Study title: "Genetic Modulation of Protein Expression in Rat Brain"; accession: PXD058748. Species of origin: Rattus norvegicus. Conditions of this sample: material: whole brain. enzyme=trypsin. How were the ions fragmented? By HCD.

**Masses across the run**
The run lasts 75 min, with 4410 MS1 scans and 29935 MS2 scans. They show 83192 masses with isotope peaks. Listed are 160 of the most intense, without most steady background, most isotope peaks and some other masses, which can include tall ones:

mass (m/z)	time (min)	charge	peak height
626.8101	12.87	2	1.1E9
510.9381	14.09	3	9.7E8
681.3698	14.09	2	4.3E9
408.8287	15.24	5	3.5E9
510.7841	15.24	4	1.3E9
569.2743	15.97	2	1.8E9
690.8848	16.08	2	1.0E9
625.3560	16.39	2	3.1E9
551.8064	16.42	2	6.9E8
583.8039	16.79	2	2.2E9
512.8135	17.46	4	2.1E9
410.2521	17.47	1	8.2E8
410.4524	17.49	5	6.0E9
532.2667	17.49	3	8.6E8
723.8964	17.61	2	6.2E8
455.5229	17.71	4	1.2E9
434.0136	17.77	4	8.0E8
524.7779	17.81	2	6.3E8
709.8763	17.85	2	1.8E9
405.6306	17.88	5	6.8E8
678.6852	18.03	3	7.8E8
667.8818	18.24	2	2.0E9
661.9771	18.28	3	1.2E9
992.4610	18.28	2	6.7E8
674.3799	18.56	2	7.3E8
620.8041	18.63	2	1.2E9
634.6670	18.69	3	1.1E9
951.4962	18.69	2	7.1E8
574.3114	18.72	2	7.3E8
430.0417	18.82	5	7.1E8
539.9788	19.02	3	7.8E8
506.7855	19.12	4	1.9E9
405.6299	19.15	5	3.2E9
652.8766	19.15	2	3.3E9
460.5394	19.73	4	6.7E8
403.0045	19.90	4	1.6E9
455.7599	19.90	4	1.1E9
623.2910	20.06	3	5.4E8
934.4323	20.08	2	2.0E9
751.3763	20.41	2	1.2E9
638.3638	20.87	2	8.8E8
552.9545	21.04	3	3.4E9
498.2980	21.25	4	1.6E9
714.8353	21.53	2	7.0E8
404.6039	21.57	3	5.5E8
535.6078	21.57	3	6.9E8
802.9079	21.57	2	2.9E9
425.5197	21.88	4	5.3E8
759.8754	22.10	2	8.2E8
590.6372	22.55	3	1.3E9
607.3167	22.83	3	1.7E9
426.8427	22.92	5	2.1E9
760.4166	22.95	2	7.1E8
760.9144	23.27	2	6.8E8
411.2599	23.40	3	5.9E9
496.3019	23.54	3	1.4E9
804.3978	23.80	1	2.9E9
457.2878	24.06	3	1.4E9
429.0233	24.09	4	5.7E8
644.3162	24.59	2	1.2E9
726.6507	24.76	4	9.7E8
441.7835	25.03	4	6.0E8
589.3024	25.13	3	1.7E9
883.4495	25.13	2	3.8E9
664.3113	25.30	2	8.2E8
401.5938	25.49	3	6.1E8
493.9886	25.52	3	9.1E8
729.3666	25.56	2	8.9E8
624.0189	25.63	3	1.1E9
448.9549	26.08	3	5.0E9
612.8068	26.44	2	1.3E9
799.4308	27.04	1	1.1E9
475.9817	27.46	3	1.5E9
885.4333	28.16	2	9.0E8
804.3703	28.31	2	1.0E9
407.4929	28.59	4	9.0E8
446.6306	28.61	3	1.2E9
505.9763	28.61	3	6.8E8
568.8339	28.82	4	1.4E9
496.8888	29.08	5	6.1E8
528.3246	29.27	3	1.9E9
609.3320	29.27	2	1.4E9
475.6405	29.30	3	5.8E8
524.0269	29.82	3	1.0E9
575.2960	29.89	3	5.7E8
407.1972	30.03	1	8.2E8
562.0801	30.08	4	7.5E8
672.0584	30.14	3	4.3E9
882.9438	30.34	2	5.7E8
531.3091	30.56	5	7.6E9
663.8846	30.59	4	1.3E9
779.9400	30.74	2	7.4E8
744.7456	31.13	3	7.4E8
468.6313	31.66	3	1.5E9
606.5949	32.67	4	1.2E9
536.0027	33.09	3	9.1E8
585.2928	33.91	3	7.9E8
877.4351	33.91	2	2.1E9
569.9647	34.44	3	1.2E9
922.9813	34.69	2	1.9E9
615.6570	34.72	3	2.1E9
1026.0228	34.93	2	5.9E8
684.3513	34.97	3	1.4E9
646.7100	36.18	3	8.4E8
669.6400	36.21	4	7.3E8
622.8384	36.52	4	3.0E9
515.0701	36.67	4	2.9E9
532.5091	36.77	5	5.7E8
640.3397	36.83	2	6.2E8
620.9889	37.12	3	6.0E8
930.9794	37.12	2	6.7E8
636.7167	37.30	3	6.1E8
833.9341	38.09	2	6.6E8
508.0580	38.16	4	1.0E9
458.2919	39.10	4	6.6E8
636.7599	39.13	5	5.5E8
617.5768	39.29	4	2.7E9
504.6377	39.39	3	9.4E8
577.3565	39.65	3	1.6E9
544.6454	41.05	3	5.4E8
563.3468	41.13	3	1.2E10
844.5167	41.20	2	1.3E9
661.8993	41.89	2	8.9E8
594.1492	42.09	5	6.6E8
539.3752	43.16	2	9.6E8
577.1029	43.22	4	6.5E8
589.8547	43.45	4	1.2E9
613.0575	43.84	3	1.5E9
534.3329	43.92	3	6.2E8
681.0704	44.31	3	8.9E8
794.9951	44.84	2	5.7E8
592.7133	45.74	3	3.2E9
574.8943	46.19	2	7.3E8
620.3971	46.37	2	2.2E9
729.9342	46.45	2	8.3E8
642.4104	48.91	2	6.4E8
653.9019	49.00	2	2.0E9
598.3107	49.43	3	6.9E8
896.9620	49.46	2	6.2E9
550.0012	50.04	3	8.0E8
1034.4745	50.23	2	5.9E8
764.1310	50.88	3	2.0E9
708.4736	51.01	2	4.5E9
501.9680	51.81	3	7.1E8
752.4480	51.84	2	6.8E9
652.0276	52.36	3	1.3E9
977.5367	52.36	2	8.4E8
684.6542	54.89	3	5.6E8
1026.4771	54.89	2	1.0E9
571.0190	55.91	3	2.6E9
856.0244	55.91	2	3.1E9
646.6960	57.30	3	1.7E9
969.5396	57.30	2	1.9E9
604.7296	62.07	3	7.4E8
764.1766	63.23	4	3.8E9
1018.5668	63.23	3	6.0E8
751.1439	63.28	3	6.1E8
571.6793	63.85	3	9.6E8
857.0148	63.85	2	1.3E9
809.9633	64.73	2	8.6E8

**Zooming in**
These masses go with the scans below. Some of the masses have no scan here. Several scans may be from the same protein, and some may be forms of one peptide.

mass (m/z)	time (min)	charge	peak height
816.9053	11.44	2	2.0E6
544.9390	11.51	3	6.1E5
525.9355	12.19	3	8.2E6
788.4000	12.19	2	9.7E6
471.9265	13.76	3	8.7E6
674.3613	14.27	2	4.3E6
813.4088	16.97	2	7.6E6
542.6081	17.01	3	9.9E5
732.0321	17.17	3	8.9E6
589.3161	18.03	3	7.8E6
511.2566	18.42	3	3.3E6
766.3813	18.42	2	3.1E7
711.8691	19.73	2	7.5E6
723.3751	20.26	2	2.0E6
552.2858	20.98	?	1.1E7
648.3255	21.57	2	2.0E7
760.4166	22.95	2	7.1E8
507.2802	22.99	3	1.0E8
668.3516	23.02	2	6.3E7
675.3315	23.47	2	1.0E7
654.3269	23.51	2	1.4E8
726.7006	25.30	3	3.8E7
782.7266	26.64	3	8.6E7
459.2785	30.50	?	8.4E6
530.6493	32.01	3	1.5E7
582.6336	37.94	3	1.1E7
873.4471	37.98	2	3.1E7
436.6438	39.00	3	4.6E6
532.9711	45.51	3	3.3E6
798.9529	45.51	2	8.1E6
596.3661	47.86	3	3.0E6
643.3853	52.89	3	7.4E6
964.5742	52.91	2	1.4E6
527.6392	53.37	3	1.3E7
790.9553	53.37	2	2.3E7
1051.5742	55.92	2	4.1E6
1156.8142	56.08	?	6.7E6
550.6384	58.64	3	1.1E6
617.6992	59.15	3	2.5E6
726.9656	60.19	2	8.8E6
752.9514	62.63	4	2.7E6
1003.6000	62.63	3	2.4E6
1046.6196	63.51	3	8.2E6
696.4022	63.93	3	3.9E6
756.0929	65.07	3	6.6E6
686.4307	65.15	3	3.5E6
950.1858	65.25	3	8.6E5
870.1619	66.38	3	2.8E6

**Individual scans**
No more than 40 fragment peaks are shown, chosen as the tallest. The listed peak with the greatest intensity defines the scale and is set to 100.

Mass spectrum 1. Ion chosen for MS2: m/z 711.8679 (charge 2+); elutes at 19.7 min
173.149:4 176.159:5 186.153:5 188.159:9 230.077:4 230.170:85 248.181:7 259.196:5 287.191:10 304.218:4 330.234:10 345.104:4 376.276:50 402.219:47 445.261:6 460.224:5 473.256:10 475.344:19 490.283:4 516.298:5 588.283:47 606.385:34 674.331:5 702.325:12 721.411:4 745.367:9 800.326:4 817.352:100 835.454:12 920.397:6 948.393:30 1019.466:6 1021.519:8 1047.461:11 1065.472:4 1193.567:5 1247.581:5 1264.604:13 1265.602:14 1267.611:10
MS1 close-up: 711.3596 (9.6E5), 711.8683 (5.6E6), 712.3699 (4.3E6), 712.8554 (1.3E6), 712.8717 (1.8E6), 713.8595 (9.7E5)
Matched peaks:
internal DN	230.08
cleaved tag	230.17
a1	259.20
b1	287.19
internal DND	345.10
y1	376.28
b2	402.22
a3	445.26
b3	473.26
y2	475.34
b4	588.28
y3	606.39
a5	674.33
b5	702.33
y4	721.41
b6-NH3	800.33
b6	817.35
y5	835.45
a7	920.40
b7	948.39
a8	1019.47
y7	1021.52
b8	1047.46
Rank 1: [TMT6plex]-GDADNDMVK[TMT6plex], very strong, 99%
Protein: ATP-binding cassette sub-family A member 2 (Abca2, Q9ESR9)

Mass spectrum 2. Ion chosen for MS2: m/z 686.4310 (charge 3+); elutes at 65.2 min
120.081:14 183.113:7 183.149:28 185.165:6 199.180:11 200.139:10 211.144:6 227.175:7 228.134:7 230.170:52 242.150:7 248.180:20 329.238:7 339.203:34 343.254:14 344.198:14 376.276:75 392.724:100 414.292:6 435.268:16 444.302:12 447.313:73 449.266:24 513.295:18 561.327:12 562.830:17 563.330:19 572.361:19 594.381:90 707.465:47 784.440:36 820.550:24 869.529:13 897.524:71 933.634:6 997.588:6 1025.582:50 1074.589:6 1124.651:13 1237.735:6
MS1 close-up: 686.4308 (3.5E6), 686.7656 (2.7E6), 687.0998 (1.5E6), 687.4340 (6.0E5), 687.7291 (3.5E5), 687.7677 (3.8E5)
Matched peaks:
Imm-F	120.08
internal PI-CO	183.15
internal LL-CO	199.18
internal QV-CO	200.14
internal PI	211.14
internal LL	227.18
internal QV	228.13
cleaved tag	230.17
internal IQ	242.15
internal PIQ	339.20
b1	343.25
y1	376.28
b2	444.30
y2	447.31
b3	572.36
y3	594.38
y4	707.47
b5	784.44
y5	820.55
a6	869.53
b6	897.52
y6	933.63
a7	997.59
b7	1025.58
b8	1124.65
b9	1237.74
Rank 1: [TMT6plex]-LTQDPIQVLLIFAK[TMT6plex], very strong, 99%
Protein: Phosphodiesterase (Pde8b, A0A8I5ZTX5)

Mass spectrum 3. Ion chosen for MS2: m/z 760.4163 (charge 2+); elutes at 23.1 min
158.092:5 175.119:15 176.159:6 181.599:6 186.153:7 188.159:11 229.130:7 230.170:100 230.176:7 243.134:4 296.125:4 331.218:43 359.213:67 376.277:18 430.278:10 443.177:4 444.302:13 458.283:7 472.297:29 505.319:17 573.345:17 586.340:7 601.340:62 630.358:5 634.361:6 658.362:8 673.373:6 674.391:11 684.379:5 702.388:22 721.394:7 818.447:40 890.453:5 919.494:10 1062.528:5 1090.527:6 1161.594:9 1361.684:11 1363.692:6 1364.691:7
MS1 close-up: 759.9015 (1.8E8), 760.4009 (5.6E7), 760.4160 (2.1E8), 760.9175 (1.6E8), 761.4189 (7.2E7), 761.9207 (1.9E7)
Matched peaks:
cleaved tag	230.17
internal LE	243.13
a1	331.22
b1	359.21
y1	376.28
internal PSEE	443.18
a2	444.30
b2	472.30
y2	505.32
a3	573.35
b3	601.34
y3	634.36
a4	674.39
b4-H2O	684.38
b4	702.39
y4	721.39
y5	818.45
y6	919.49
Rank 1: [TMT6plex]-ELETPSEEK[TMT6plex], very strong, 99%
Protein: a variant or close relative of Brevican core protein (Bcan, P55068)

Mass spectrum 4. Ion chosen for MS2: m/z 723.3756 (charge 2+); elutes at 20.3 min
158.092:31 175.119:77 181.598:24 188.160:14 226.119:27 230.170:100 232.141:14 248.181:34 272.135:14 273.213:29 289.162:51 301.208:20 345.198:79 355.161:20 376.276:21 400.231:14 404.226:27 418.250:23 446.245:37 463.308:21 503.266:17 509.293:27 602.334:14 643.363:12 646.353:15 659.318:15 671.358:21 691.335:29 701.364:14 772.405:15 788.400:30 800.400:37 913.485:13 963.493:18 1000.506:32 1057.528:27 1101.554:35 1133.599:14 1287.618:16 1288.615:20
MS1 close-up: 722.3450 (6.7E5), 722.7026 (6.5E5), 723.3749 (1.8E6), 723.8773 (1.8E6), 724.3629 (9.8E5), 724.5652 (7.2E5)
Matched peaks:
y1-NH3	158.09
y1	175.12
cleaved tag	230.17
b1	345.20
internal PQE	355.16
y3	404.23
a2	418.25
b2	446.25
a4	643.36
y5	646.35
b4	671.36
a5	772.41
b5	800.40
b6	913.49
y8	1000.51
y9	1101.55
Rank 1: [TMT6plex]-DTPQELEQTR, very strong, 99%
Protein: Cullin 2 (Cul2, D4A0H4)

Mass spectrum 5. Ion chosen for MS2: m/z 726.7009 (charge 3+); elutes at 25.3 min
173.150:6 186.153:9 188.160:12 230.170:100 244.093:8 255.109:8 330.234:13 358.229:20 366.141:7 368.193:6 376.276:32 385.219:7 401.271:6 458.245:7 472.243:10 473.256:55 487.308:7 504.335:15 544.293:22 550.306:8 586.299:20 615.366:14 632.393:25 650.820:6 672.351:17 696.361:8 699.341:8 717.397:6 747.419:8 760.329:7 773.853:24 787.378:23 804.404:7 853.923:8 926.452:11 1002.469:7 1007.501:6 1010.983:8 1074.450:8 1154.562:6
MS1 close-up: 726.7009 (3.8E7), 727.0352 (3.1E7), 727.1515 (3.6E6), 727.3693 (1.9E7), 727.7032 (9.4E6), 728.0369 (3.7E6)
Matched peaks:
cleaved tag	230.17
internal QD	244.09
a1	330.23
b1	358.23
y1	376.28
internal DRL	385.22
b6(2+)	472.24
b2	473.26
y2-NH3	487.31
y2	504.34
b3	544.29
b8(2+)	586.30
y3-NH3	615.37
y3	632.39
b9(2+)	650.82
b4	672.35
y9(2+)	696.36
y4	747.42
b11(2+)	773.85
b5	787.38
b6-NH3	926.45
y6	1007.50
b8-NH3	1154.56
Rank 1: [TMT6plex]-QDAQDRLDEMDQQK[TMT6plex], very strong, 99%
Protein: Epidermal growth factor receptor substrate 15-like 1 (Eps15l1, A0A8I6A726)

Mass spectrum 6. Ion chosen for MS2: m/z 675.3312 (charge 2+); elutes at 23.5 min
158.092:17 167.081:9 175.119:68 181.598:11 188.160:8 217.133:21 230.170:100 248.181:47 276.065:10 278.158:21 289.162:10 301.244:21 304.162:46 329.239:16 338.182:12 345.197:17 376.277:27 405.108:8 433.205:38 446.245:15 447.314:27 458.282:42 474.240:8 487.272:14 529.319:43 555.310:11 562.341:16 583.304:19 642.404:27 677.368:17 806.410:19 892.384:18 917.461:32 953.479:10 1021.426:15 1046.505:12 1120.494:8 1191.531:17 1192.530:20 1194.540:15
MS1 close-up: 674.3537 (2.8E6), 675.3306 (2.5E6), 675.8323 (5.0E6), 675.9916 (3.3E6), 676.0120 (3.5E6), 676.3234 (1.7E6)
Matched peaks:
y1-NH3	158.09
y1	175.12
cleaved tag	230.17
internal C[Carbamidomethyl]D	276.07
a1	301.24
y2	304.16
b1	329.24
internal C[Carbamidomethyl]DE	405.11
y3	433.21
b2	458.28
b3	529.32
b4	642.40
y7	892.38
b6	917.46
y8	1021.43
b7	1046.51
Rank 1: [TMT6plex]-VEALC[Carbamidomethyl]DEER, very strong, 99%
Protein: Splicing factor, suppressor of white-apricot homolog (Sfswap, D3ZTQ1)

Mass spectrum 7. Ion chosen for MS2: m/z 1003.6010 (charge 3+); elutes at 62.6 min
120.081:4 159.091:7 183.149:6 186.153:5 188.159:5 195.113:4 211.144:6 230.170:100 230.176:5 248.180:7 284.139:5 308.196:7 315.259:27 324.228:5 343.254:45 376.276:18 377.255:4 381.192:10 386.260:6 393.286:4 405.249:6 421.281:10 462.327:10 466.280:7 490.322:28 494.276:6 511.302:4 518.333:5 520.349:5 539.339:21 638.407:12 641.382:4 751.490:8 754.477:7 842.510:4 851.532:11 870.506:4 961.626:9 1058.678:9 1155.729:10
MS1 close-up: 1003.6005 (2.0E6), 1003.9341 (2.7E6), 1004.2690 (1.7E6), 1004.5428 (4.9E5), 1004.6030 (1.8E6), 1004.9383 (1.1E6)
Matched peaks:
Imm-F	120.08
Imm-W	159.09
internal PL-CO	183.15
internal PP	195.11
internal PL	211.14
cleaved tag	230.17
internal PW	284.14
internal PPL	308.20
a1	315.26
internal PLL	324.23
b1	343.25
y1	376.28
internal PPW	381.19
internal PPPL	405.25
internal PPLL	421.28
a2	462.33
b2	490.32
internal PPWI	494.28
internal PPPLL	518.33
internal PPLLV	520.35
y2	539.34
y3	638.41
internal K[TMT6plex]PAD	641.38
y4	751.49
internal PWIK[TMT6plex]	754.48
a5	842.51
internal PPWIK[TMT6plex]	851.53
b5	870.51
y6	961.63
y7	1058.68
y8	1155.73
Rank 1: [TMT6plex]-LFPPWIK[TMT6plex]PADTEPPPLLVYK[TMT6plex], very strong, 99%
Protein: Pre-mRNA-processing-splicing factor 8 (Prpf8, G3V6H2)

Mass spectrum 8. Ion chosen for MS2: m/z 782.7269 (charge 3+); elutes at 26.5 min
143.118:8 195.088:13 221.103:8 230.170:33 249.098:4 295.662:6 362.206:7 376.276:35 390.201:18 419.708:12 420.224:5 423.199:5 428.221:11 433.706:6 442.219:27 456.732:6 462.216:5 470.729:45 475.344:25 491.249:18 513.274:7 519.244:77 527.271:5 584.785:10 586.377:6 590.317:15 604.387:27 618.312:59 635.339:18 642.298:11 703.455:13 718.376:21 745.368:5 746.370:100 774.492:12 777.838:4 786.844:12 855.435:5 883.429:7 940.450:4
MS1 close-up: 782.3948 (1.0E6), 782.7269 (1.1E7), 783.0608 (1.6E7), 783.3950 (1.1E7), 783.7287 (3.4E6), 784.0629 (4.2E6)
Matched peaks:
internal HG	195.09
cleaved tag	230.17
a1	362.21
y1	376.28
b1	390.20
internal HGID	423.20
b5-NH3(2+)	433.71
b5(2+)	442.22
b6-NH3(2+)	462.22
b6(2+)	470.73
y2	475.34
a2	491.25
b2	519.24
b7(2+)	527.27
b8(2+)	584.79
y3-H2O	586.38
a3	590.32
y3	604.39
b3	618.31
b9(2+)	642.30
y4	703.46
a4	718.38
b4	746.37
y5	774.49
b12-H2O(2+)	777.84
b12(2+)	786.84
a5	855.44
b5	883.43
b6	940.45
Rank 1: [TMT6plex]-C[Carbamidomethyl]EVQHGIDDSSDAVEVK[TMT6plex], very strong, 99%
Protein: Brevican core protein (Bcan, P55068)

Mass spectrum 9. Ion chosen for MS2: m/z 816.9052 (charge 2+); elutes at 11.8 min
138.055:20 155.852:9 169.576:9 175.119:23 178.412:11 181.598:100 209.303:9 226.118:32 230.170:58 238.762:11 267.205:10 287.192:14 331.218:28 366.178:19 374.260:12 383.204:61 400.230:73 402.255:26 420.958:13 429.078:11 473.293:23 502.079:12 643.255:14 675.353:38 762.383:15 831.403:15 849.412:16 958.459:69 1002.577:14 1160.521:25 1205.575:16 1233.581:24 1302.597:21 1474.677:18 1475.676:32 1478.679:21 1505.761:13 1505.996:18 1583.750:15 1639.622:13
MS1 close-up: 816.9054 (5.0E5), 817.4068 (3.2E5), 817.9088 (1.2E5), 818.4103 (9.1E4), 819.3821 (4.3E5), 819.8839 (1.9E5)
Matched peaks:
y1	175.12
internal PQ	226.12
cleaved tag	230.17
b1	331.22
a2	374.26
y3-NH3	383.20
y3	400.23
b2	402.26
b3	473.29
b5	675.35
b6	762.38
b7-H2O	831.40
b7	849.41
y9	958.46
y11	1160.52
b11	1233.58
y13	1302.60
Rank 1: [TMT6plex]-TAASDSSPTGEPQR, very strong, 99%
Protein: Vacuolar fusion protein MON1 homolog (Mon1b, A0A8I6G3S1)

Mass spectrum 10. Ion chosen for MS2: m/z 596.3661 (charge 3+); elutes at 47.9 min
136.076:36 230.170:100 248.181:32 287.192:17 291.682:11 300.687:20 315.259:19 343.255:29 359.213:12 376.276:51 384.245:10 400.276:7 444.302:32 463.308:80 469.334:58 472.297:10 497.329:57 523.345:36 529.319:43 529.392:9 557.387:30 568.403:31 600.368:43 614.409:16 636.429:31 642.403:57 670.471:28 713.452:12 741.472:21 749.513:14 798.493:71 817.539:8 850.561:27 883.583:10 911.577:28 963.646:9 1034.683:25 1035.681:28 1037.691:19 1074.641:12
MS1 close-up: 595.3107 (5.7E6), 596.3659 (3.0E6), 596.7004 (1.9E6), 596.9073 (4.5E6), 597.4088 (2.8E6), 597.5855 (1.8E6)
Matched peaks:
Imm-Y	136.08
cleaved tag	230.17
y3-H2O(2+)	291.68
y3(2+)	300.69
b1	359.21
y1	376.28
a2	444.30
y2	463.31
b2	472.30
b3	529.32
y3	600.37
a4	614.41
b4	642.40
y4	713.45
b5	741.47
b6	798.49
a7	883.58
b7	911.58
b8	1074.64
Rank 1: [TMT6plex]-ELGIVGLYLHSK[TMT6plex], very strong, 99%
Protein: Microtubule-associated protein (Map4, A0A8I5ZRQ1)

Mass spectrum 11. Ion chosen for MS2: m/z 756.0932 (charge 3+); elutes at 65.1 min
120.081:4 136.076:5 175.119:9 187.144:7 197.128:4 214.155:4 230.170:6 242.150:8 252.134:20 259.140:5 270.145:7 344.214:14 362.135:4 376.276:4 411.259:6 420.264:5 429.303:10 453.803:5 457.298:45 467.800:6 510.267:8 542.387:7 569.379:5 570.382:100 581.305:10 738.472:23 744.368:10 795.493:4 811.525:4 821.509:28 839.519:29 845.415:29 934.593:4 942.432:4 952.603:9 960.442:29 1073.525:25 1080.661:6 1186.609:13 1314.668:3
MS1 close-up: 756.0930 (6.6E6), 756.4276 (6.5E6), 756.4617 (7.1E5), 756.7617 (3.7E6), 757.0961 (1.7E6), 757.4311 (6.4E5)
Matched peaks:
Imm-F	120.08
Imm-Y	136.08
y1	175.12
internal LQ-CO	214.16
cleaved tag	230.17
internal LQ	242.15
internal PAT-H2O	252.13
y2-NH3	259.14
internal PAT	270.15
b1	344.21
a2	429.30
b2	457.30
y4	510.27
a3	542.39
b3	570.38
y5	581.31
b5	738.47
y6	744.37
a6	811.53
b6-H2O	821.51
b6	839.52
y7	845.42
b7-H2O	934.59
y8-H2O	942.43
b7	952.60
y8	960.44
y9	1073.53
b8	1080.66
y10	1186.61
y11	1314.67
Rank 1: [TMT6plex]-NLLPATLQLIDTYASFTR, very strong, 99%
Protein: E3 ubiquitin-protein ligase UBR4 (Ubr4, Q2TL32)

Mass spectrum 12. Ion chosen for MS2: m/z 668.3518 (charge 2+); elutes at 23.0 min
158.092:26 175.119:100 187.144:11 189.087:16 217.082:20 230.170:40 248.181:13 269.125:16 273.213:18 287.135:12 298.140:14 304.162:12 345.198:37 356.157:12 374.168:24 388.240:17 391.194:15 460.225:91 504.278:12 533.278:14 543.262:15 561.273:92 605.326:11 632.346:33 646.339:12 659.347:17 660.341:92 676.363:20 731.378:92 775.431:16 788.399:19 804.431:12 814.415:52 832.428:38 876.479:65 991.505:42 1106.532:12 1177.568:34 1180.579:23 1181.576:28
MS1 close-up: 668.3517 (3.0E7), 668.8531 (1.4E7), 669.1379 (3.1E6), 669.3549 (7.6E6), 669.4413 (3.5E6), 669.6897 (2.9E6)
Matched peaks:
y1-NH3	158.09
y1	175.12
internal DT-CO	189.09
internal DT	217.08
cleaved tag	230.17
y2-NH3	287.14
y2	304.16
b1	345.20
y3-NH3	374.17
y3	391.19
b2	460.23
y4	504.28
a3	533.28
b3-H2O	543.26
b3	561.27
y5	605.33
a4	632.35
precursor-H2O(2+)	659.35
b4	660.34
y6	676.36
b5	731.38
y7	775.43
a6	804.43
b6-H2O	814.42
b6	832.43
y8	876.48
y9	991.51
Rank 1: [TMT6plex]-DDTVATLSER, very strong, 99%
Protein: Trifunctional purine biosynthetic protein adenosine-3 (Gart, A6JLG8)

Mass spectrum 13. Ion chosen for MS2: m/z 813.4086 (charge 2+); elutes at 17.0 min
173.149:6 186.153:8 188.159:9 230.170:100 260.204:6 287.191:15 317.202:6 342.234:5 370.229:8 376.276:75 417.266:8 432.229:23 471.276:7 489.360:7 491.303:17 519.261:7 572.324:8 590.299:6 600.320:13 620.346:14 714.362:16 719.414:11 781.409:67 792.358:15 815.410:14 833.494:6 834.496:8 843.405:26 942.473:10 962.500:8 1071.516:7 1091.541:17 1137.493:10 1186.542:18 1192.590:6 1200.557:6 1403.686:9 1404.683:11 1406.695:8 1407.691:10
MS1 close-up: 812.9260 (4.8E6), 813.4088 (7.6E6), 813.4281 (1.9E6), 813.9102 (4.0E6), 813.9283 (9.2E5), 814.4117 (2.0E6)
Matched peaks:
cleaved tag	230.17
b1	287.19
b2-CH4SO	370.23
y1	376.28
b3-CH4SO	471.28
y2	491.30
b4-CH4SO	600.32
y3	620.35
b5-CH4SO	714.36
y4	719.41
precursor-CH4SO(2+)	781.41
b6-CH4SO	843.41
b7-CH4SO	942.47
y6	962.50
b8-CH4SO	1071.52
y7	1091.54
b9-CH4SO	1186.54
y8	1192.59
Rank 1: [TMT6plex]-GM[Oxidation]TENEVEDK[TMT6plex], very strong, 99%
Protein: Cullin 2 (Cul2, D4A0H4)
Likely co-fragmented peptide: [TMT6plex]-SDSASDSQEIK[TMT6plex], charge 2, m/z 812.93; its peaks: b2 432.23, y2 489.36, b3 519.26, b4 590.30, b6 792.36, y5 833.49

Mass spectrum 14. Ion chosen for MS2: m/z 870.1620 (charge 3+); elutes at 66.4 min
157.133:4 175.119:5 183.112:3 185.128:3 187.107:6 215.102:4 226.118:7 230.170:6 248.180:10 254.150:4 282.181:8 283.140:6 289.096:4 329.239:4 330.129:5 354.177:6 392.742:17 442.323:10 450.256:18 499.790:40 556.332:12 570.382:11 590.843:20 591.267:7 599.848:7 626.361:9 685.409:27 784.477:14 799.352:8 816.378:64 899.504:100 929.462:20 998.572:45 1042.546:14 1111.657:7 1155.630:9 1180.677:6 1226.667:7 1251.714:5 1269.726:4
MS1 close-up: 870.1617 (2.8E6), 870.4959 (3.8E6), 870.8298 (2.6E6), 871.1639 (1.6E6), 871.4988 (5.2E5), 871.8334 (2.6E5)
Matched peaks:
internal AL-CO	157.13
y1	175.12
internal AL	185.13
internal DV-CO	187.11
internal DV	215.10
internal PQ	226.12
cleaved tag	230.17
internal PQG	283.14
internal GAC[Carbamidomethyl]	289.10
b1	329.24
internal DVD	330.13
internal PQGA	354.18
b2	442.32
b3	570.38
y6	591.27
b4	685.41
b5	784.48
y8-NH3	799.35
y8	816.38
b6	899.50
y9	929.46
b7	998.57
y10	1042.55
b8	1111.66
y11	1155.63
b9-H2O	1180.68
y12	1226.67
b10-H2O	1251.71
b10	1269.73
Rank 1: [TMT6plex]-VLQDVDVLSALALLLPQGAC[Carbamidomethyl]AGR, very strong, 99%
Protein: ATP-binding cassette sub-family A member 2 (Abca2, Q9ESR9)

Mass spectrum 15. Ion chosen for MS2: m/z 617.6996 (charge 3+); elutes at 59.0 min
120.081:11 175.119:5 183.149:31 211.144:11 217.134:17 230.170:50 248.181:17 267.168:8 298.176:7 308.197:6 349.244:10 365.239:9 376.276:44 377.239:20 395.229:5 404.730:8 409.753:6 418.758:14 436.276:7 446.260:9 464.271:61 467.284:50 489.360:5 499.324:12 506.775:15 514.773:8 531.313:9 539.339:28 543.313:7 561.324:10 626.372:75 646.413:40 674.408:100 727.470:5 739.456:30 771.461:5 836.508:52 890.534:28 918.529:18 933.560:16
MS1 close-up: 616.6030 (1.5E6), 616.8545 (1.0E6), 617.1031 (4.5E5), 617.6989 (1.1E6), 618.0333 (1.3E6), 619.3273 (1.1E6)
Matched peaks:
Imm-F	120.08
internal PI-CO	183.15
internal PI	211.14
cleaved tag	230.17
internal SPI	298.18
internal PIP	308.20
a1	349.24
y1	376.28
b1	377.24
internal SPIP	395.23
y5-H2O(2+)	409.75
y5(2+)	418.76
a2	436.28
b2-H2O	446.26
b2	464.27
y6(2+)	467.28
y2	539.34
b3-H2O	543.31
b3	561.32
y3	626.37
a4	646.41
b4	674.41
y4	739.46
b5	771.46
y5	836.51
a6	890.53
b6	918.53
y6	933.56
Rank 1: [TMT6plex]-FSPIPFPPLSYK[TMT6plex], very strong, 99%
Protein: Pre-mRNA-processing-splicing factor 8 (Prpf8, G3V6H2)

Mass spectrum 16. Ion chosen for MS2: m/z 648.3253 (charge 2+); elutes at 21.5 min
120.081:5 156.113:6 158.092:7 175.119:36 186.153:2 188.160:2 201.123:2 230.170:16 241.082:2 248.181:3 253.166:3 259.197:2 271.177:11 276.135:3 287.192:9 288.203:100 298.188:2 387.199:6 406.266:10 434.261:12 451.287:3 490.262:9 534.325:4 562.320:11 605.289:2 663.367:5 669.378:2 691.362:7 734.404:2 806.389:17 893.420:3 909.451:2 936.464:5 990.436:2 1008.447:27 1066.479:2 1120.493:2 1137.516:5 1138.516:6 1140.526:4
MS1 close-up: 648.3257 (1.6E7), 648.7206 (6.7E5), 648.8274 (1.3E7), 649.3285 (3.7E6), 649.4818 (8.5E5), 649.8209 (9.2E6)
Matched peaks:
Imm-F	120.08
y1-NH3	158.09
y1	175.12
cleaved tag	230.17
a1	259.20
y2-NH3	271.18
internal FQ	276.14
b1	287.19
y2	288.20
a2	406.27
b2	434.26
y4	490.26
a3	534.33
b3	562.32
y5	605.29
a4	663.37
b4	691.36
b5	806.39
b6	893.42
b7-H2O	990.44
b7	1008.45
Rank 1: [TMT6plex]-GFQEDSDIR, very strong, 99%
Protein: Endoplasmic reticulum transmembrane helix translocase (Atp13a1, A6KAB6)

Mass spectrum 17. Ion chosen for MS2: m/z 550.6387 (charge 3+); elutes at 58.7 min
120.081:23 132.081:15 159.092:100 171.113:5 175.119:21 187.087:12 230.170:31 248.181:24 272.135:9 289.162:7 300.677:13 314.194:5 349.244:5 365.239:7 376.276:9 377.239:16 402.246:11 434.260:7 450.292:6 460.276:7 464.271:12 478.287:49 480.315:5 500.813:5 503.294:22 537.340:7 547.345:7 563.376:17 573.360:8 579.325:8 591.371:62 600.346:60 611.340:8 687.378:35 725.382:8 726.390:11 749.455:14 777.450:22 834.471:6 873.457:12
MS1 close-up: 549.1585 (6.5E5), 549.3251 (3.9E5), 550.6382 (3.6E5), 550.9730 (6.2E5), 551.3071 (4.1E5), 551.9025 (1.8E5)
Matched peaks:
Imm-F	120.08
Imm-W	159.09
y1	175.12
cleaved tag	230.17
y2-NH3	272.14
y2	289.16
y5(2+)	300.68
a1	349.24
b1	377.24
y3	402.25
a2	450.29
b2-H2O	460.28
b2	478.29
y4	503.29
a3	563.38
b3-H2O	573.36
b3	591.37
y5	600.35
y6	687.38
a4	749.46
b4	777.45
y7	873.46
Rank 1: [TMT6plex]-FTLWWSPTINR, very strong, 99%
Protein: Pre-mRNA-processing-splicing factor 8 (Prpf8, G3V6H2)

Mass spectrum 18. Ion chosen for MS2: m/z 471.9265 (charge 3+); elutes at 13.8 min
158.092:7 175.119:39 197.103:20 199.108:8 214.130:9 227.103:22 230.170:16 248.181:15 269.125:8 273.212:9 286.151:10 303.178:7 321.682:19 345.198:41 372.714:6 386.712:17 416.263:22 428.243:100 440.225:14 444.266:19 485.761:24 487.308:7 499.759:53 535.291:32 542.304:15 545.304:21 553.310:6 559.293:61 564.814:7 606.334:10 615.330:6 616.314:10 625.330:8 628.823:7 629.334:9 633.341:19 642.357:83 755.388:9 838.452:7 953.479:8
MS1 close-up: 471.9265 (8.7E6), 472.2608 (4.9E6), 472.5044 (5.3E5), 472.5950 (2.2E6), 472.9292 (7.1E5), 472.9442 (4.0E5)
Matched peaks:
y1-NH3	158.09
y1	175.12
internal PE-CO	199.11
internal GR	214.13
internal PE	227.10
cleaved tag	230.17
y2-NH3	286.15
y2	303.18
y5(2+)	321.68
b1	345.20
b5(2+)	386.71
y3	416.26
y7(2+)	428.24
internal GRPE	440.23
b2	444.27
y8(2+)	485.76
b7(2+)	499.76
y9(2+)	535.29
y4	545.30
b3	559.29
b4	616.31
y5-NH3	625.33
y5	642.36
b5-NH3	755.39
y7-NH3	838.45
y8-NH3	953.48
Rank 1: [TMT6plex]-DVDGRPEIQR, very strong, 99%
Protein: CKLF-like MARVEL transmembrane domain containing 4 (Cmtm4, A0ABK0L8K2)

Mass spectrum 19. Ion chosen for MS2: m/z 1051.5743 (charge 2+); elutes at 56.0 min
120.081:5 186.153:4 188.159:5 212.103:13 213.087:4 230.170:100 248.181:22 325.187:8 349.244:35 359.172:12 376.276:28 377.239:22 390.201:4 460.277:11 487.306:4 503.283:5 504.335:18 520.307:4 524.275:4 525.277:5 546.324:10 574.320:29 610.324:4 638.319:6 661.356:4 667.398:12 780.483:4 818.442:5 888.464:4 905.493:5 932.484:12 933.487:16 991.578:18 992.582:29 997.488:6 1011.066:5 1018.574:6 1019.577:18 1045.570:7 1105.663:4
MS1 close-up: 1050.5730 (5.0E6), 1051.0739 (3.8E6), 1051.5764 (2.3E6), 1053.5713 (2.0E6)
Matched peaks:
Imm-F	120.08
cleaved tag	230.17
y1	376.28
b1	390.20
b2	503.28
a3	546.32
b3	574.32
b4	661.36
b6	905.49
y8-H2O	991.58
Rank 1: [TMT6plex]-C[Carbamidomethyl]IASLMSTTAFGLGSK[TMT6plex], moderate, 75%
Protein: ATP-binding cassette sub-family A member 2 (Abca2, Q9ESR9), if the peptide is right

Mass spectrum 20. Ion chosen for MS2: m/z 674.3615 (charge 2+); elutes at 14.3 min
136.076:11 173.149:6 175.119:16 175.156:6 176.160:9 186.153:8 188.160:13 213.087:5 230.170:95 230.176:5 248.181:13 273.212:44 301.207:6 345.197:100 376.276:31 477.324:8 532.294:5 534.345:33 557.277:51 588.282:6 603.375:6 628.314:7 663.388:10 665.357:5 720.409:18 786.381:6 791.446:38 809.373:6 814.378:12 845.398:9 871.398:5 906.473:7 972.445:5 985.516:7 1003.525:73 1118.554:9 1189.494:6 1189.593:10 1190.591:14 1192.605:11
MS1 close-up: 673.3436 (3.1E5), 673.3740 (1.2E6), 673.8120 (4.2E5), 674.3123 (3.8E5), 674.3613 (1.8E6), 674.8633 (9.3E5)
Matched peaks:
internal PD	213.09
cleaved tag	230.17
b1	345.20
y1	376.28
y2	477.32
y3	534.35
b3	557.28
b4	628.31
y4	663.39
precursor-H2O(2+)	665.36
y5	720.41
a6	786.38
y6	791.45
b6	814.38
b7	871.40
y7	906.47
b8	972.45
y8-H2O	985.52
y8	1003.53
Rank 1: [TMT6plex]-DPDAGEGTK[TMT6plex], very strong, 99%
Protein: Dmx-like 2 (Dmxl2, F1M3W5)

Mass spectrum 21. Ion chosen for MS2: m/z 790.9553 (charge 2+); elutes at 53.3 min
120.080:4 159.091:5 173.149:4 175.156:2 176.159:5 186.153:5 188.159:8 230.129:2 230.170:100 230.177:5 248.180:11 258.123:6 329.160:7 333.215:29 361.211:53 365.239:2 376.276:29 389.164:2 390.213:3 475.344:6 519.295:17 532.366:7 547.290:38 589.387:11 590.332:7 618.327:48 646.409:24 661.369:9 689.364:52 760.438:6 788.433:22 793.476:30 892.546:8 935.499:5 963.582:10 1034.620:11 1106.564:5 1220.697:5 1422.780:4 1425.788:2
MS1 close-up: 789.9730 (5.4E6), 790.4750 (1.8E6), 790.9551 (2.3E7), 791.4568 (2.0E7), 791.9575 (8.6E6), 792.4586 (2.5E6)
Matched peaks:
Imm-F	120.08
Imm-W	159.09
internal WA-CO	230.13
cleaved tag	230.17
internal WA	258.12
internal WAA	329.16
a1	333.22
b1	361.21
y1	376.28
y2	475.34
a2	519.30
y3	532.37
b2	547.29
y4	589.39
a3	590.33
b3	618.33
y5	646.41
a4	661.37
b4	689.36
a5	760.44
b5	788.43
y6	793.48
y7	892.55
b6	935.50
y8	963.58
y9	1034.62
b9	1106.56
y10	1220.70
Rank 1: [TMT6plex]-MWAAVFGGGVK[TMT6plex], very strong, 99%
Protein: Dmx-like 2 (Dmxl2, F1M3W5)

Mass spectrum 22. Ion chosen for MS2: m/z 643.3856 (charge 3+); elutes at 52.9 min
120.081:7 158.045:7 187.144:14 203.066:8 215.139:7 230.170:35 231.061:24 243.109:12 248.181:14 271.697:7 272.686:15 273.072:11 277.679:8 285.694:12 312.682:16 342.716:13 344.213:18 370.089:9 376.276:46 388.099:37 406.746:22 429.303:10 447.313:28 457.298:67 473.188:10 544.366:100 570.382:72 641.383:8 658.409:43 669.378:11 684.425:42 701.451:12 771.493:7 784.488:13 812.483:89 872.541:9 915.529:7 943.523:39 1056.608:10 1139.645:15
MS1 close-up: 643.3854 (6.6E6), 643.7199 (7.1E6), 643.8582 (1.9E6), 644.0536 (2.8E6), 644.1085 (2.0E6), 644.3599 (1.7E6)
Matched peaks:
internal LT-CO	187.14
internal LT	215.14
cleaved tag	230.17
internal NQ	243.11
y3(2+)	272.69
b1	344.21
y1	376.28
a2	429.30
y2	447.31
b2	457.30
y3	544.37
b3	570.38
y4-NH3	641.38
y4	658.41
b4	684.43
y5	771.49
a5	784.49
b5	812.48
y6	872.54
a6	915.53
b6	943.52
b7	1056.61
b8-H2O	1139.65
Rank 1: [TMT6plex]-NLINQMLTINPAK[TMT6plex], very strong, 99%
Protein: Calcium/calmodulin-dependent protein kinase type II subunit beta (Camk2b, P08413) (or a close relative)

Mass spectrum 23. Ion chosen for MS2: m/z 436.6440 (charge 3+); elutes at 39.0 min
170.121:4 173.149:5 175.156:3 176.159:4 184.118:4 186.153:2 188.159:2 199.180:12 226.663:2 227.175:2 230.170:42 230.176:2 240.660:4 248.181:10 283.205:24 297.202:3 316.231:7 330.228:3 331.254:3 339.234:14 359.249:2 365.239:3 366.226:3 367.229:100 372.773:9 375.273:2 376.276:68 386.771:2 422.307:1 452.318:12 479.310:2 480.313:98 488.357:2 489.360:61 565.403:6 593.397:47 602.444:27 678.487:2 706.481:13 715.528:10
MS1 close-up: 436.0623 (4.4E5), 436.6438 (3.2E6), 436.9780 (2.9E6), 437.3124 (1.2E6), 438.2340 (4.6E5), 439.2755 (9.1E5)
Matched peaks:
b1(2+)	184.12
internal LI-CO	199.18
internal LI	227.18
cleaved tag	230.17
b2(2+)	240.66
b3(2+)	297.20
a1	339.23
y1-NH3	359.25
b1	367.23
y1	376.28
a2	452.32
b2	480.31
y2	489.36
a3	565.40
b3	593.40
y3	602.44
a4	678.49
b4	706.48
y4	715.53
Rank 1: [TMT6plex]-HLILLIK[TMT6plex], very strong, 99%
Protein: E3 ubiquitin-protein ligase UBR4 (Ubr4, Q2TL32)

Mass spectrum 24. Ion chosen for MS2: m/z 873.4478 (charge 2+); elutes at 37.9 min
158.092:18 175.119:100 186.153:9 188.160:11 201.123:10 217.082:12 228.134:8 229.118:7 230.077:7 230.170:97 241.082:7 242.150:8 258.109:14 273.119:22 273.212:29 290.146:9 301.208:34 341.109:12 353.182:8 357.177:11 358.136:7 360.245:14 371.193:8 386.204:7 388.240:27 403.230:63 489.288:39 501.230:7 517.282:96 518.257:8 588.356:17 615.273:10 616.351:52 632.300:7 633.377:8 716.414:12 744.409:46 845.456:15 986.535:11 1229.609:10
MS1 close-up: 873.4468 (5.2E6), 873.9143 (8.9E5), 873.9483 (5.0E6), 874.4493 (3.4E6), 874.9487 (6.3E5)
Matched peaks:
y1-NH3	158.09
y1	175.12
internal EV-CO	201.12
internal SE	217.08
internal VQ	228.13
internal EV	229.12
internal ND	230.08
cleaved tag	230.17
internal LQ	242.15
internal QE	258.11
y2-NH3	273.12
a1	273.21
y2	290.15
b1	301.21
internal QEL-H2O	353.18
internal EVQ	357.18
internal QND	358.14
a2	360.25
internal QEL	371.19
y3-NH3	386.20
b2	388.24
y3	403.23
a3	489.29
y4-NH3	501.23
b3	517.28
y4	518.26
a4	588.36
y5-NH3	615.27
b4	616.35
y5	632.30
a5	716.41
b5	744.41
b7	986.54
y10	1229.61
Rank 1: [TMT6plex]-ASEVQELQNDLDR, very strong, 99%
Protein: Epidermal growth factor receptor substrate 15-like 1 (Eps15l1, A0A8I6A726)

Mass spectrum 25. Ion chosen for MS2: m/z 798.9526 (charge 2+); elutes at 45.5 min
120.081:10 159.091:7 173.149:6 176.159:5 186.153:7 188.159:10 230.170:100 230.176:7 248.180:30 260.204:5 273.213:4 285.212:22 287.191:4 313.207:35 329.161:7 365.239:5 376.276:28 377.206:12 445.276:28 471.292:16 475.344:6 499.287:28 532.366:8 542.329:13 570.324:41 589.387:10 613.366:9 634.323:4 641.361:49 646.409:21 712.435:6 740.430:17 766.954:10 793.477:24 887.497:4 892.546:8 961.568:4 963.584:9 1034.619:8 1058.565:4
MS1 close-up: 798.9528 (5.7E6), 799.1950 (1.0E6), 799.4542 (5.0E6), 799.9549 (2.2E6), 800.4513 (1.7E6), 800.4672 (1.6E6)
Compared with scan 21, this peptide measures about 15.99 Da heavier. Shared peaks include that scan's y2, y3, y4, y5, y6, y7, y8 and y9. Shifted by that mass: scan 21's b1 to 377.21, b3 to 634.32.
Matched peaks:
Imm-F	120.08
Imm-W	159.09
cleaved tag	230.17
internal WAA	329.16
y1	376.28
b1	377.21
y2	475.34
b2-CH4SO	499.29
y3	532.37
b3-CH4SO	570.32
y4	589.39
b3	634.32
b4-CH4SO	641.36
y5	646.41
b5-CH4SO	740.43
precursor-CH4SO(2+)	766.95
y6	793.48
b6-CH4SO	887.50
y7	892.55
y8	963.58
y9	1034.62
b9-CH4SO	1058.57
Rank 1: [TMT6plex]-M[Oxidation]WAAVFGGGVK[TMT6plex], very strong, 99%
Protein: Dmx-like 2 (Dmxl2, F1M3W5)

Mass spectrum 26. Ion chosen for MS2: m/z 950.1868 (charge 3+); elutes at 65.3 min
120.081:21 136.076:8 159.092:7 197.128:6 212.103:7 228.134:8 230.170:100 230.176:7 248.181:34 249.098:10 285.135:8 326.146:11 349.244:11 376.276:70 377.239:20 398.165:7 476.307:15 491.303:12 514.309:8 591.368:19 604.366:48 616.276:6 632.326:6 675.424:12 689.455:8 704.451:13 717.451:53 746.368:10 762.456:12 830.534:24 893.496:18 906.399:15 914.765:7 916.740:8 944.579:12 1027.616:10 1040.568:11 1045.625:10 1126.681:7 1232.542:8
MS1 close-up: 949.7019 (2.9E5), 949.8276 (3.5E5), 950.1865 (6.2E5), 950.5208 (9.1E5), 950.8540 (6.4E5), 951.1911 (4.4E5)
Matched peaks:
Imm-F	120.08
internal VQ	228.13
cleaved tag	230.17
internal HF	285.14
a1	349.24
y1	376.28
b1	377.24
b2	476.31
y2	491.30
b3	604.37
y4	675.42
a4	689.46
b4	717.45
y5	762.46
b5	830.53
y6	893.50
b6	944.58
b7-H2O	1027.62
y7	1040.57
b7	1045.63
b8-H2O	1126.68
Rank 1: [TMT6plex]-FVQLINTVLNGDQHFMSALDK[TMT6plex], very strong, 99%
Protein: Cullin 2 (Cul2, D4A0H4)

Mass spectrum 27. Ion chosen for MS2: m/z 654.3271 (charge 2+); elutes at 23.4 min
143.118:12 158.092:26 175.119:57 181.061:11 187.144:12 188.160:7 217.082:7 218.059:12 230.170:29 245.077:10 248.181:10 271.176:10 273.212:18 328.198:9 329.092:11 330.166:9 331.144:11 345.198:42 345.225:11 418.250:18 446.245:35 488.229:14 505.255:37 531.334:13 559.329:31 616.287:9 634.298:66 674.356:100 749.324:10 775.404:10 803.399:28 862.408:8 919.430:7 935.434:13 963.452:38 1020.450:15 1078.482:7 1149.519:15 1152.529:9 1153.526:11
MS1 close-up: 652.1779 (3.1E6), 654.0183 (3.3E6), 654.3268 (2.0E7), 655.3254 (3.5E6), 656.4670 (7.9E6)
Matched peaks:
y1-NH3	158.09
y1	175.12
internal DE-CO	217.08
internal C[Carbamidomethyl]G	218.06
cleaved tag	230.17
internal DE	245.08
y2-NH3	271.18
y3-NH3	328.20
internal TLD	330.17
internal C[Carbamidomethyl]GL	331.14
b1	345.20
y3	345.23
a2	418.25
b2	446.25
y4-NH3	488.23
y4	505.26
a3	531.33
b3	559.33
y5-H2O	616.29
y5	634.30
b4	674.36
y6	749.32
a5	775.40
b5	803.40
y7	862.41
y8	963.45
b7	1020.45
Rank 1: [TMT6plex]-DTLDEC[Carbamidomethyl]GLR, very strong, 99%
Protein: Dmx-like 2 (Dmxl2, F1M3W5)

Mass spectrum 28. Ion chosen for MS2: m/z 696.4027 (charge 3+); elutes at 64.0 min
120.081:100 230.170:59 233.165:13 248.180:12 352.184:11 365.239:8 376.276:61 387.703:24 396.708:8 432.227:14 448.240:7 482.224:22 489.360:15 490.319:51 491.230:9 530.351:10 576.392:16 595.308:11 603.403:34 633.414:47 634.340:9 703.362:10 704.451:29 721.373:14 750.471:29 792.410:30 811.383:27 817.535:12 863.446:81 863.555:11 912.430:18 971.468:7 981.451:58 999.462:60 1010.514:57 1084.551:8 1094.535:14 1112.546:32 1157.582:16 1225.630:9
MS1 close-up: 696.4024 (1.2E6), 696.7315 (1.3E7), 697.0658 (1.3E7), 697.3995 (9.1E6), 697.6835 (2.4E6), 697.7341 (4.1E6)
Matched peaks:
Imm-F	120.08
cleaved tag	230.17
y1	376.28
y2	489.36
y3	576.39
y4	633.41
b3	634.34
b4-H2O	703.36
y5	704.45
b4	721.37
b5	792.41
y6	817.54
b6	863.45
b7	1010.51
b8	1157.58
Rank 1: [TMT6plex]-FEQSAAFFLLAGSLK[TMT6plex], very strong, 99%
Protein: Dmx-like 2 (Dmxl2, F1M3W5)

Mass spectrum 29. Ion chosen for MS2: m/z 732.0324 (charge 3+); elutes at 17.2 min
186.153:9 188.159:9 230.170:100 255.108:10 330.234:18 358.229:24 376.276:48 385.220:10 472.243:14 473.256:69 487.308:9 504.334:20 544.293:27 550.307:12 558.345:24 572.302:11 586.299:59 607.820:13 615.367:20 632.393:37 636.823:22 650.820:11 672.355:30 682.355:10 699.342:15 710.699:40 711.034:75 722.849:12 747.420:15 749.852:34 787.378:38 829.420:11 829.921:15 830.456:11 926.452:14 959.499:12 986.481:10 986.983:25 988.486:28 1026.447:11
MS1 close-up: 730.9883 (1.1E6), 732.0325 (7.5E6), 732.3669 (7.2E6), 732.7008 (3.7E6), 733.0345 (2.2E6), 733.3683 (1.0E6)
Relative to scan 5, this peptide measures about 15.99 Da heavier. The peaks in common include that scan's b5, b6(2+), b8(2+), b9(2+), y1, y2, y3 and y4.
Matched peaks:
cleaved tag	230.17
a1	330.23
b1	358.23
y1	376.28
internal DRL	385.22
b6(2+)	472.24
b2	473.26
y2-NH3	487.31
y2	504.33
b3	544.29
b8(2+)	586.30
y3-NH3	615.37
y3	632.39
b9(2+)	650.82
b4	672.36
precursor-CH4SO(3+)	710.70
precursor-CH4SO(3+) 13C	711.03
y4	747.42
b5	787.38
y5-CH4SO	830.46
b6-NH3	926.45
y6-CH4SO	959.50
Rank 1: [TMT6plex]-QDAQDRLDEM[Oxidation]DQQK[TMT6plex], very strong, 99%
Protein: Epidermal growth factor receptor substrate 15-like 1 (Eps15l1, A0A8I6A726)

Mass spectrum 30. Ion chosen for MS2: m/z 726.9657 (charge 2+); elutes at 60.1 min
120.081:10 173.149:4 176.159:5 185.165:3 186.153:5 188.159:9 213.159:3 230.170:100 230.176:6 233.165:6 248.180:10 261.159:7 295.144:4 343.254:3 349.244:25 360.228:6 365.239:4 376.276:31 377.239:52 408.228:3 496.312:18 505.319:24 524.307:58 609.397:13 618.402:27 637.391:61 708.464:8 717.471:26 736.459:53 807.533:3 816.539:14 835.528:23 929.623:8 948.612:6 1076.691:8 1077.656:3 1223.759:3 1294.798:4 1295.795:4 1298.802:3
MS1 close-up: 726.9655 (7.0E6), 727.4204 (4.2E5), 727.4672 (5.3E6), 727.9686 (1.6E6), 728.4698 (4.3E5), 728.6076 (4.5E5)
Matched peaks:
Imm-F	120.08
internal LV-CO	185.17
internal LV	213.16
cleaved tag	230.17
internal FL-CO	233.17
internal FL	261.16
a1	349.24
internal FLV	360.23
y1	376.28
b1	377.24
a2	496.31
y2	505.32
b2	524.31
a3	609.40
y3	618.40
b3	637.39
a4	708.46
y4	717.47
b4	736.46
a5	807.53
y5	816.54
b5	835.53
y6	929.62
b6	948.61
y7	1076.69
b7	1077.66
Rank 1: [TMT6plex]-FFLVVIEK[TMT6plex], very strong, 99%
Protein: Dmx-like 2 (Dmxl2, F1M3W5)

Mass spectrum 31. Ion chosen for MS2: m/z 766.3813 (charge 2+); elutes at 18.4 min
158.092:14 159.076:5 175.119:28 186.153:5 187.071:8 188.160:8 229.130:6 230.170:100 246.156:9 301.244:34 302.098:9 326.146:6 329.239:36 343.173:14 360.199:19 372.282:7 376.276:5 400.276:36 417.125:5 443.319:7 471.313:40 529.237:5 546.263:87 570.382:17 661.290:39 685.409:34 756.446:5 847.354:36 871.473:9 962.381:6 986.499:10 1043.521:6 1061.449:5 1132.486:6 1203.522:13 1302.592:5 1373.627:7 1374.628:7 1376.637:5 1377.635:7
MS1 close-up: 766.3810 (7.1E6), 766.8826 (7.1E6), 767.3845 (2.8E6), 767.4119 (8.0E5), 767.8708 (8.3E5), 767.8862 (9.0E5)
Matched peaks:
y1-NH3	158.09
internal DA-CO	159.08
y1	175.12
internal DA	187.07
y2-NH3	229.13
cleaved tag	230.17
y2	246.16
a1	301.24
internal DAD	302.10
b1	329.24
y3-NH3	343.17
y3	360.20
a2	372.28
b2	400.28
internal DADD	417.13
a3	443.32
b3	471.31
y5-NH3	529.24
y5	546.26
b4	570.38
y6	661.29
b5	685.41
b6	756.45
y8	847.35
b7	871.47
y9	962.38
b8	986.50
b9	1043.52
y10	1061.45
y11	1132.49
y12	1203.52
Rank 1: [TMT6plex]-VAAVDADDGENAR, very strong, 99%
Protein: Protocadherin 10 (Pcdh10, D3ZRX7)

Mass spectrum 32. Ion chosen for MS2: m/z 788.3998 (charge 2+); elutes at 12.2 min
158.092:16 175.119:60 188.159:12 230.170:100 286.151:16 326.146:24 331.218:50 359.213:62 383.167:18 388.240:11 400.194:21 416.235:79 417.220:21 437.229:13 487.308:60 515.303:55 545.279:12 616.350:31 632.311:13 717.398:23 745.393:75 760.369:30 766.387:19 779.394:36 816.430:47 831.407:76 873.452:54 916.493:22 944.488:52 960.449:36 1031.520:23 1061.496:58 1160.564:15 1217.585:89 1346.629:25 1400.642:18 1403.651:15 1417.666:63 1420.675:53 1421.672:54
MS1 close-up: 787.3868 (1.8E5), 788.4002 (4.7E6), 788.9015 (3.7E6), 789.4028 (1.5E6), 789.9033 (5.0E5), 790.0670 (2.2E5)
Matched peaks:
y1-NH3	158.09
y1	175.12
cleaved tag	230.17
y2-NH3	286.15
a1	331.22
b1	359.21
a2	388.24
y4-NH3	400.19
b2	416.24
y4	417.22
a3	487.31
b3	515.30
y5	545.28
b4	616.35
y6	632.31
a5	717.40
b5	745.39
y8	760.37
precursor-H2O(2+)	779.39
b6	816.43
y9	831.41
b7	873.45
a8	916.49
b8	944.49
y10	960.45
b9	1031.52
y11	1061.50
y12	1160.56
y13	1217.59
Rank 1: [TMT6plex]-EGVTEAGASQGGQR, very strong, 99%
Protein: ADP-ribosylation factor interacting protein 1 (Arfip1, A0A8I6ACN3)

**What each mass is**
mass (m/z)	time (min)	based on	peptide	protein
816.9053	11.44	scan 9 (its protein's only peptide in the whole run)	[TMT6plex]-TAASDSSPTGEPQR	Mon1b (rests on one peptide)
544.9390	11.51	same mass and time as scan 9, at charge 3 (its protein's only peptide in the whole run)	[TMT6plex]-TAASDSSPTGEPQR	Mon1b (rests on one peptide)
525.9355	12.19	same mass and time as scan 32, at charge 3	[TMT6plex]-EGVTEAGASQGGQR	Arfip1
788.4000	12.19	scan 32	[TMT6plex]-EGVTEAGASQGGQR	Arfip1
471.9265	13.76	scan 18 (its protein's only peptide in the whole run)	[TMT6plex]-DVDGRPEIQR	Cmtm4 (rests on one peptide)
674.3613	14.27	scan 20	[TMT6plex]-DPDAGEGTK[TMT6plex]	Dmxl2
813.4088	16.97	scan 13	[TMT6plex]-GM[Oxidation]TENEVEDK[TMT6plex]	Cul2
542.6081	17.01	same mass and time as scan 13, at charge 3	[TMT6plex]-GM[Oxidation]TENEVEDK[TMT6plex]	Cul2
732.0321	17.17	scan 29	[TMT6plex]-QDAQDRLDEM[Oxidation]DQQK[TMT6plex]	Eps15l1
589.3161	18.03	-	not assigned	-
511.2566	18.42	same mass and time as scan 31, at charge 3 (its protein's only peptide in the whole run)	[TMT6plex]-VAAVDADDGENAR	Pcdh10 (rests on one peptide)
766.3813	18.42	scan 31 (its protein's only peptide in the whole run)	[TMT6plex]-VAAVDADDGENAR	Pcdh10 (rests on one peptide)
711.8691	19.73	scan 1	[TMT6plex]-GDADNDMVK[TMT6plex]	Abca2
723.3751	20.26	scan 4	[TMT6plex]-DTPQELEQTR	Cul2
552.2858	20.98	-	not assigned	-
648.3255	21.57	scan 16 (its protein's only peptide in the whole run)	[TMT6plex]-GFQEDSDIR	Atp13a1 (rests on one peptide)
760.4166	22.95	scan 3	[TMT6plex]-ELETPSEEK[TMT6plex]	a variant or close relative of Bcan
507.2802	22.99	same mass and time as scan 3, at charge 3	[TMT6plex]-ELETPSEEK[TMT6plex]	a variant or close relative of Bcan
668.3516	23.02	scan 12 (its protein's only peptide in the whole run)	[TMT6plex]-DDTVATLSER	Gart (rests on one peptide)
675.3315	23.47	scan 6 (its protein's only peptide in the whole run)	[TMT6plex]-VEALC[Carbamidomethyl]DEER	Sfswap (rests on one peptide)
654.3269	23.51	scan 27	[TMT6plex]-DTLDEC[Carbamidomethyl]GLR	Dmxl2
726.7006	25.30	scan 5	[TMT6plex]-QDAQDRLDEMDQQK[TMT6plex]	Eps15l1
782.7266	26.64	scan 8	[TMT6plex]-C[Carbamidomethyl]EVQHGIDDSSDAVEVK[TMT6plex]	Bcan
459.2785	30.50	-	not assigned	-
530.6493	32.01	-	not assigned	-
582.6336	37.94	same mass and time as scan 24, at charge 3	[TMT6plex]-ASEVQELQNDLDR	Eps15l1
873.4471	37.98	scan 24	[TMT6plex]-ASEVQELQNDLDR	Eps15l1
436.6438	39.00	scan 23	[TMT6plex]-HLILLIK[TMT6plex]	Ubr4
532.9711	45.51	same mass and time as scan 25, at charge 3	[TMT6plex]-M[Oxidation]WAAVFGGGVK[TMT6plex]	Dmxl2
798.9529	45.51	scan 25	[TMT6plex]-M[Oxidation]WAAVFGGGVK[TMT6plex]	Dmxl2
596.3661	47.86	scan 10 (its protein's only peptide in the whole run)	[TMT6plex]-ELGIVGLYLHSK[TMT6plex]	Map4 (rests on one peptide)
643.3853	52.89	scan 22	[TMT6plex]-NLINQMLTINPAK[TMT6plex]	Camk2b (or a close relative)
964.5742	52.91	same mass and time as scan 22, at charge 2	[TMT6plex]-NLINQMLTINPAK[TMT6plex]	Camk2b (or a close relative)
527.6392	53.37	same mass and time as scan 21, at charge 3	[TMT6plex]-MWAAVFGGGVK[TMT6plex]	Dmxl2
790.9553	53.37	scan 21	[TMT6plex]-MWAAVFGGGVK[TMT6plex]	Dmxl2
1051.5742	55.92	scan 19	[TMT6plex]-C[Carbamidomethyl]IASLMSTTAFGLGSK[TMT6plex] (uncertain)	Abca2, if the peptide is right
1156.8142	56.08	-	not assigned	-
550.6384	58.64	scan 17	[TMT6plex]-FTLWWSPTINR	Prpf8
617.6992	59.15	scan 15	[TMT6plex]-FSPIPFPPLSYK[TMT6plex]	Prpf8
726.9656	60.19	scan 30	[TMT6plex]-FFLVVIEK[TMT6plex]	Dmxl2
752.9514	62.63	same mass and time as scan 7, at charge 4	[TMT6plex]-LFPPWIK[TMT6plex]PADTEPPPLLVYK[TMT6plex]	Prpf8
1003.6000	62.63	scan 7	[TMT6plex]-LFPPWIK[TMT6plex]PADTEPPPLLVYK[TMT6plex]	Prpf8
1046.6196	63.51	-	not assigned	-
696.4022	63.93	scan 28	[TMT6plex]-FEQSAAFFLLAGSLK[TMT6plex]	Dmxl2
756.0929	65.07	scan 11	[TMT6plex]-NLLPATLQLIDTYASFTR	Ubr4
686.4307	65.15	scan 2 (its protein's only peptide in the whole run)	[TMT6plex]-LTQDPIQVLLIFAK[TMT6plex]	Pde8b (rests on one peptide)
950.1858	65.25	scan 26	[TMT6plex]-FVQLINTVLNGDQHFMSALDK[TMT6plex]	Cul2
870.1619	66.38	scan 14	[TMT6plex]-VLQDVDVLSALALLLPQGAC[Carbamidomethyl]AGR	Abca2

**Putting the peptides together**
- Scans 1 and 14: 2 peptides of ATP-binding cassette sub-family A member 2 (Abca2, Q9ESR9). These scans cover residues 332-354 and 2044-2052 of its 2434 residues. Scan 19 may belong here too.
- Scans 3 and 8: 2 peptides of Brevican core protein (Bcan, P55068) or of its close relatives.
- Scans 4, 13 and 26: 3 peptides of Cullin 2 (Cul2, D4A0H4). These scans cover residues 350-370, 405-414 and 660-669 of its 745 residues.
- Scans 5, 24 and 29: 2 peptides of Epidermal growth factor receptor substrate 15-like 1 (Eps15l1, A0A8I6A726). These scans cover residues 418-430 and 443-456 of its 925 residues.
- Scans 7, 15 and 17: 3 peptides of Pre-mRNA-processing-splicing factor 8 (Prpf8, G3V6H2). These scans cover residues 822-833, 935-954 and 1534-1544 of its 2335 residues.
- Scans 11 and 23: 2 peptides of E3 ubiquitin-protein ligase UBR4 (Ubr4, Q2TL32). These scans cover residues 128-134 and 1158-1175 of its 5194 residues.
- Scans 20, 21, 25, 27, 28 and 30: 5 peptides of Dmx-like 2 (Dmxl2, F1M3W5). These scans cover residues 894-901, 1385-1393, 1561-1569, 1722-1736 and 2378-2388 of its 3056 residues.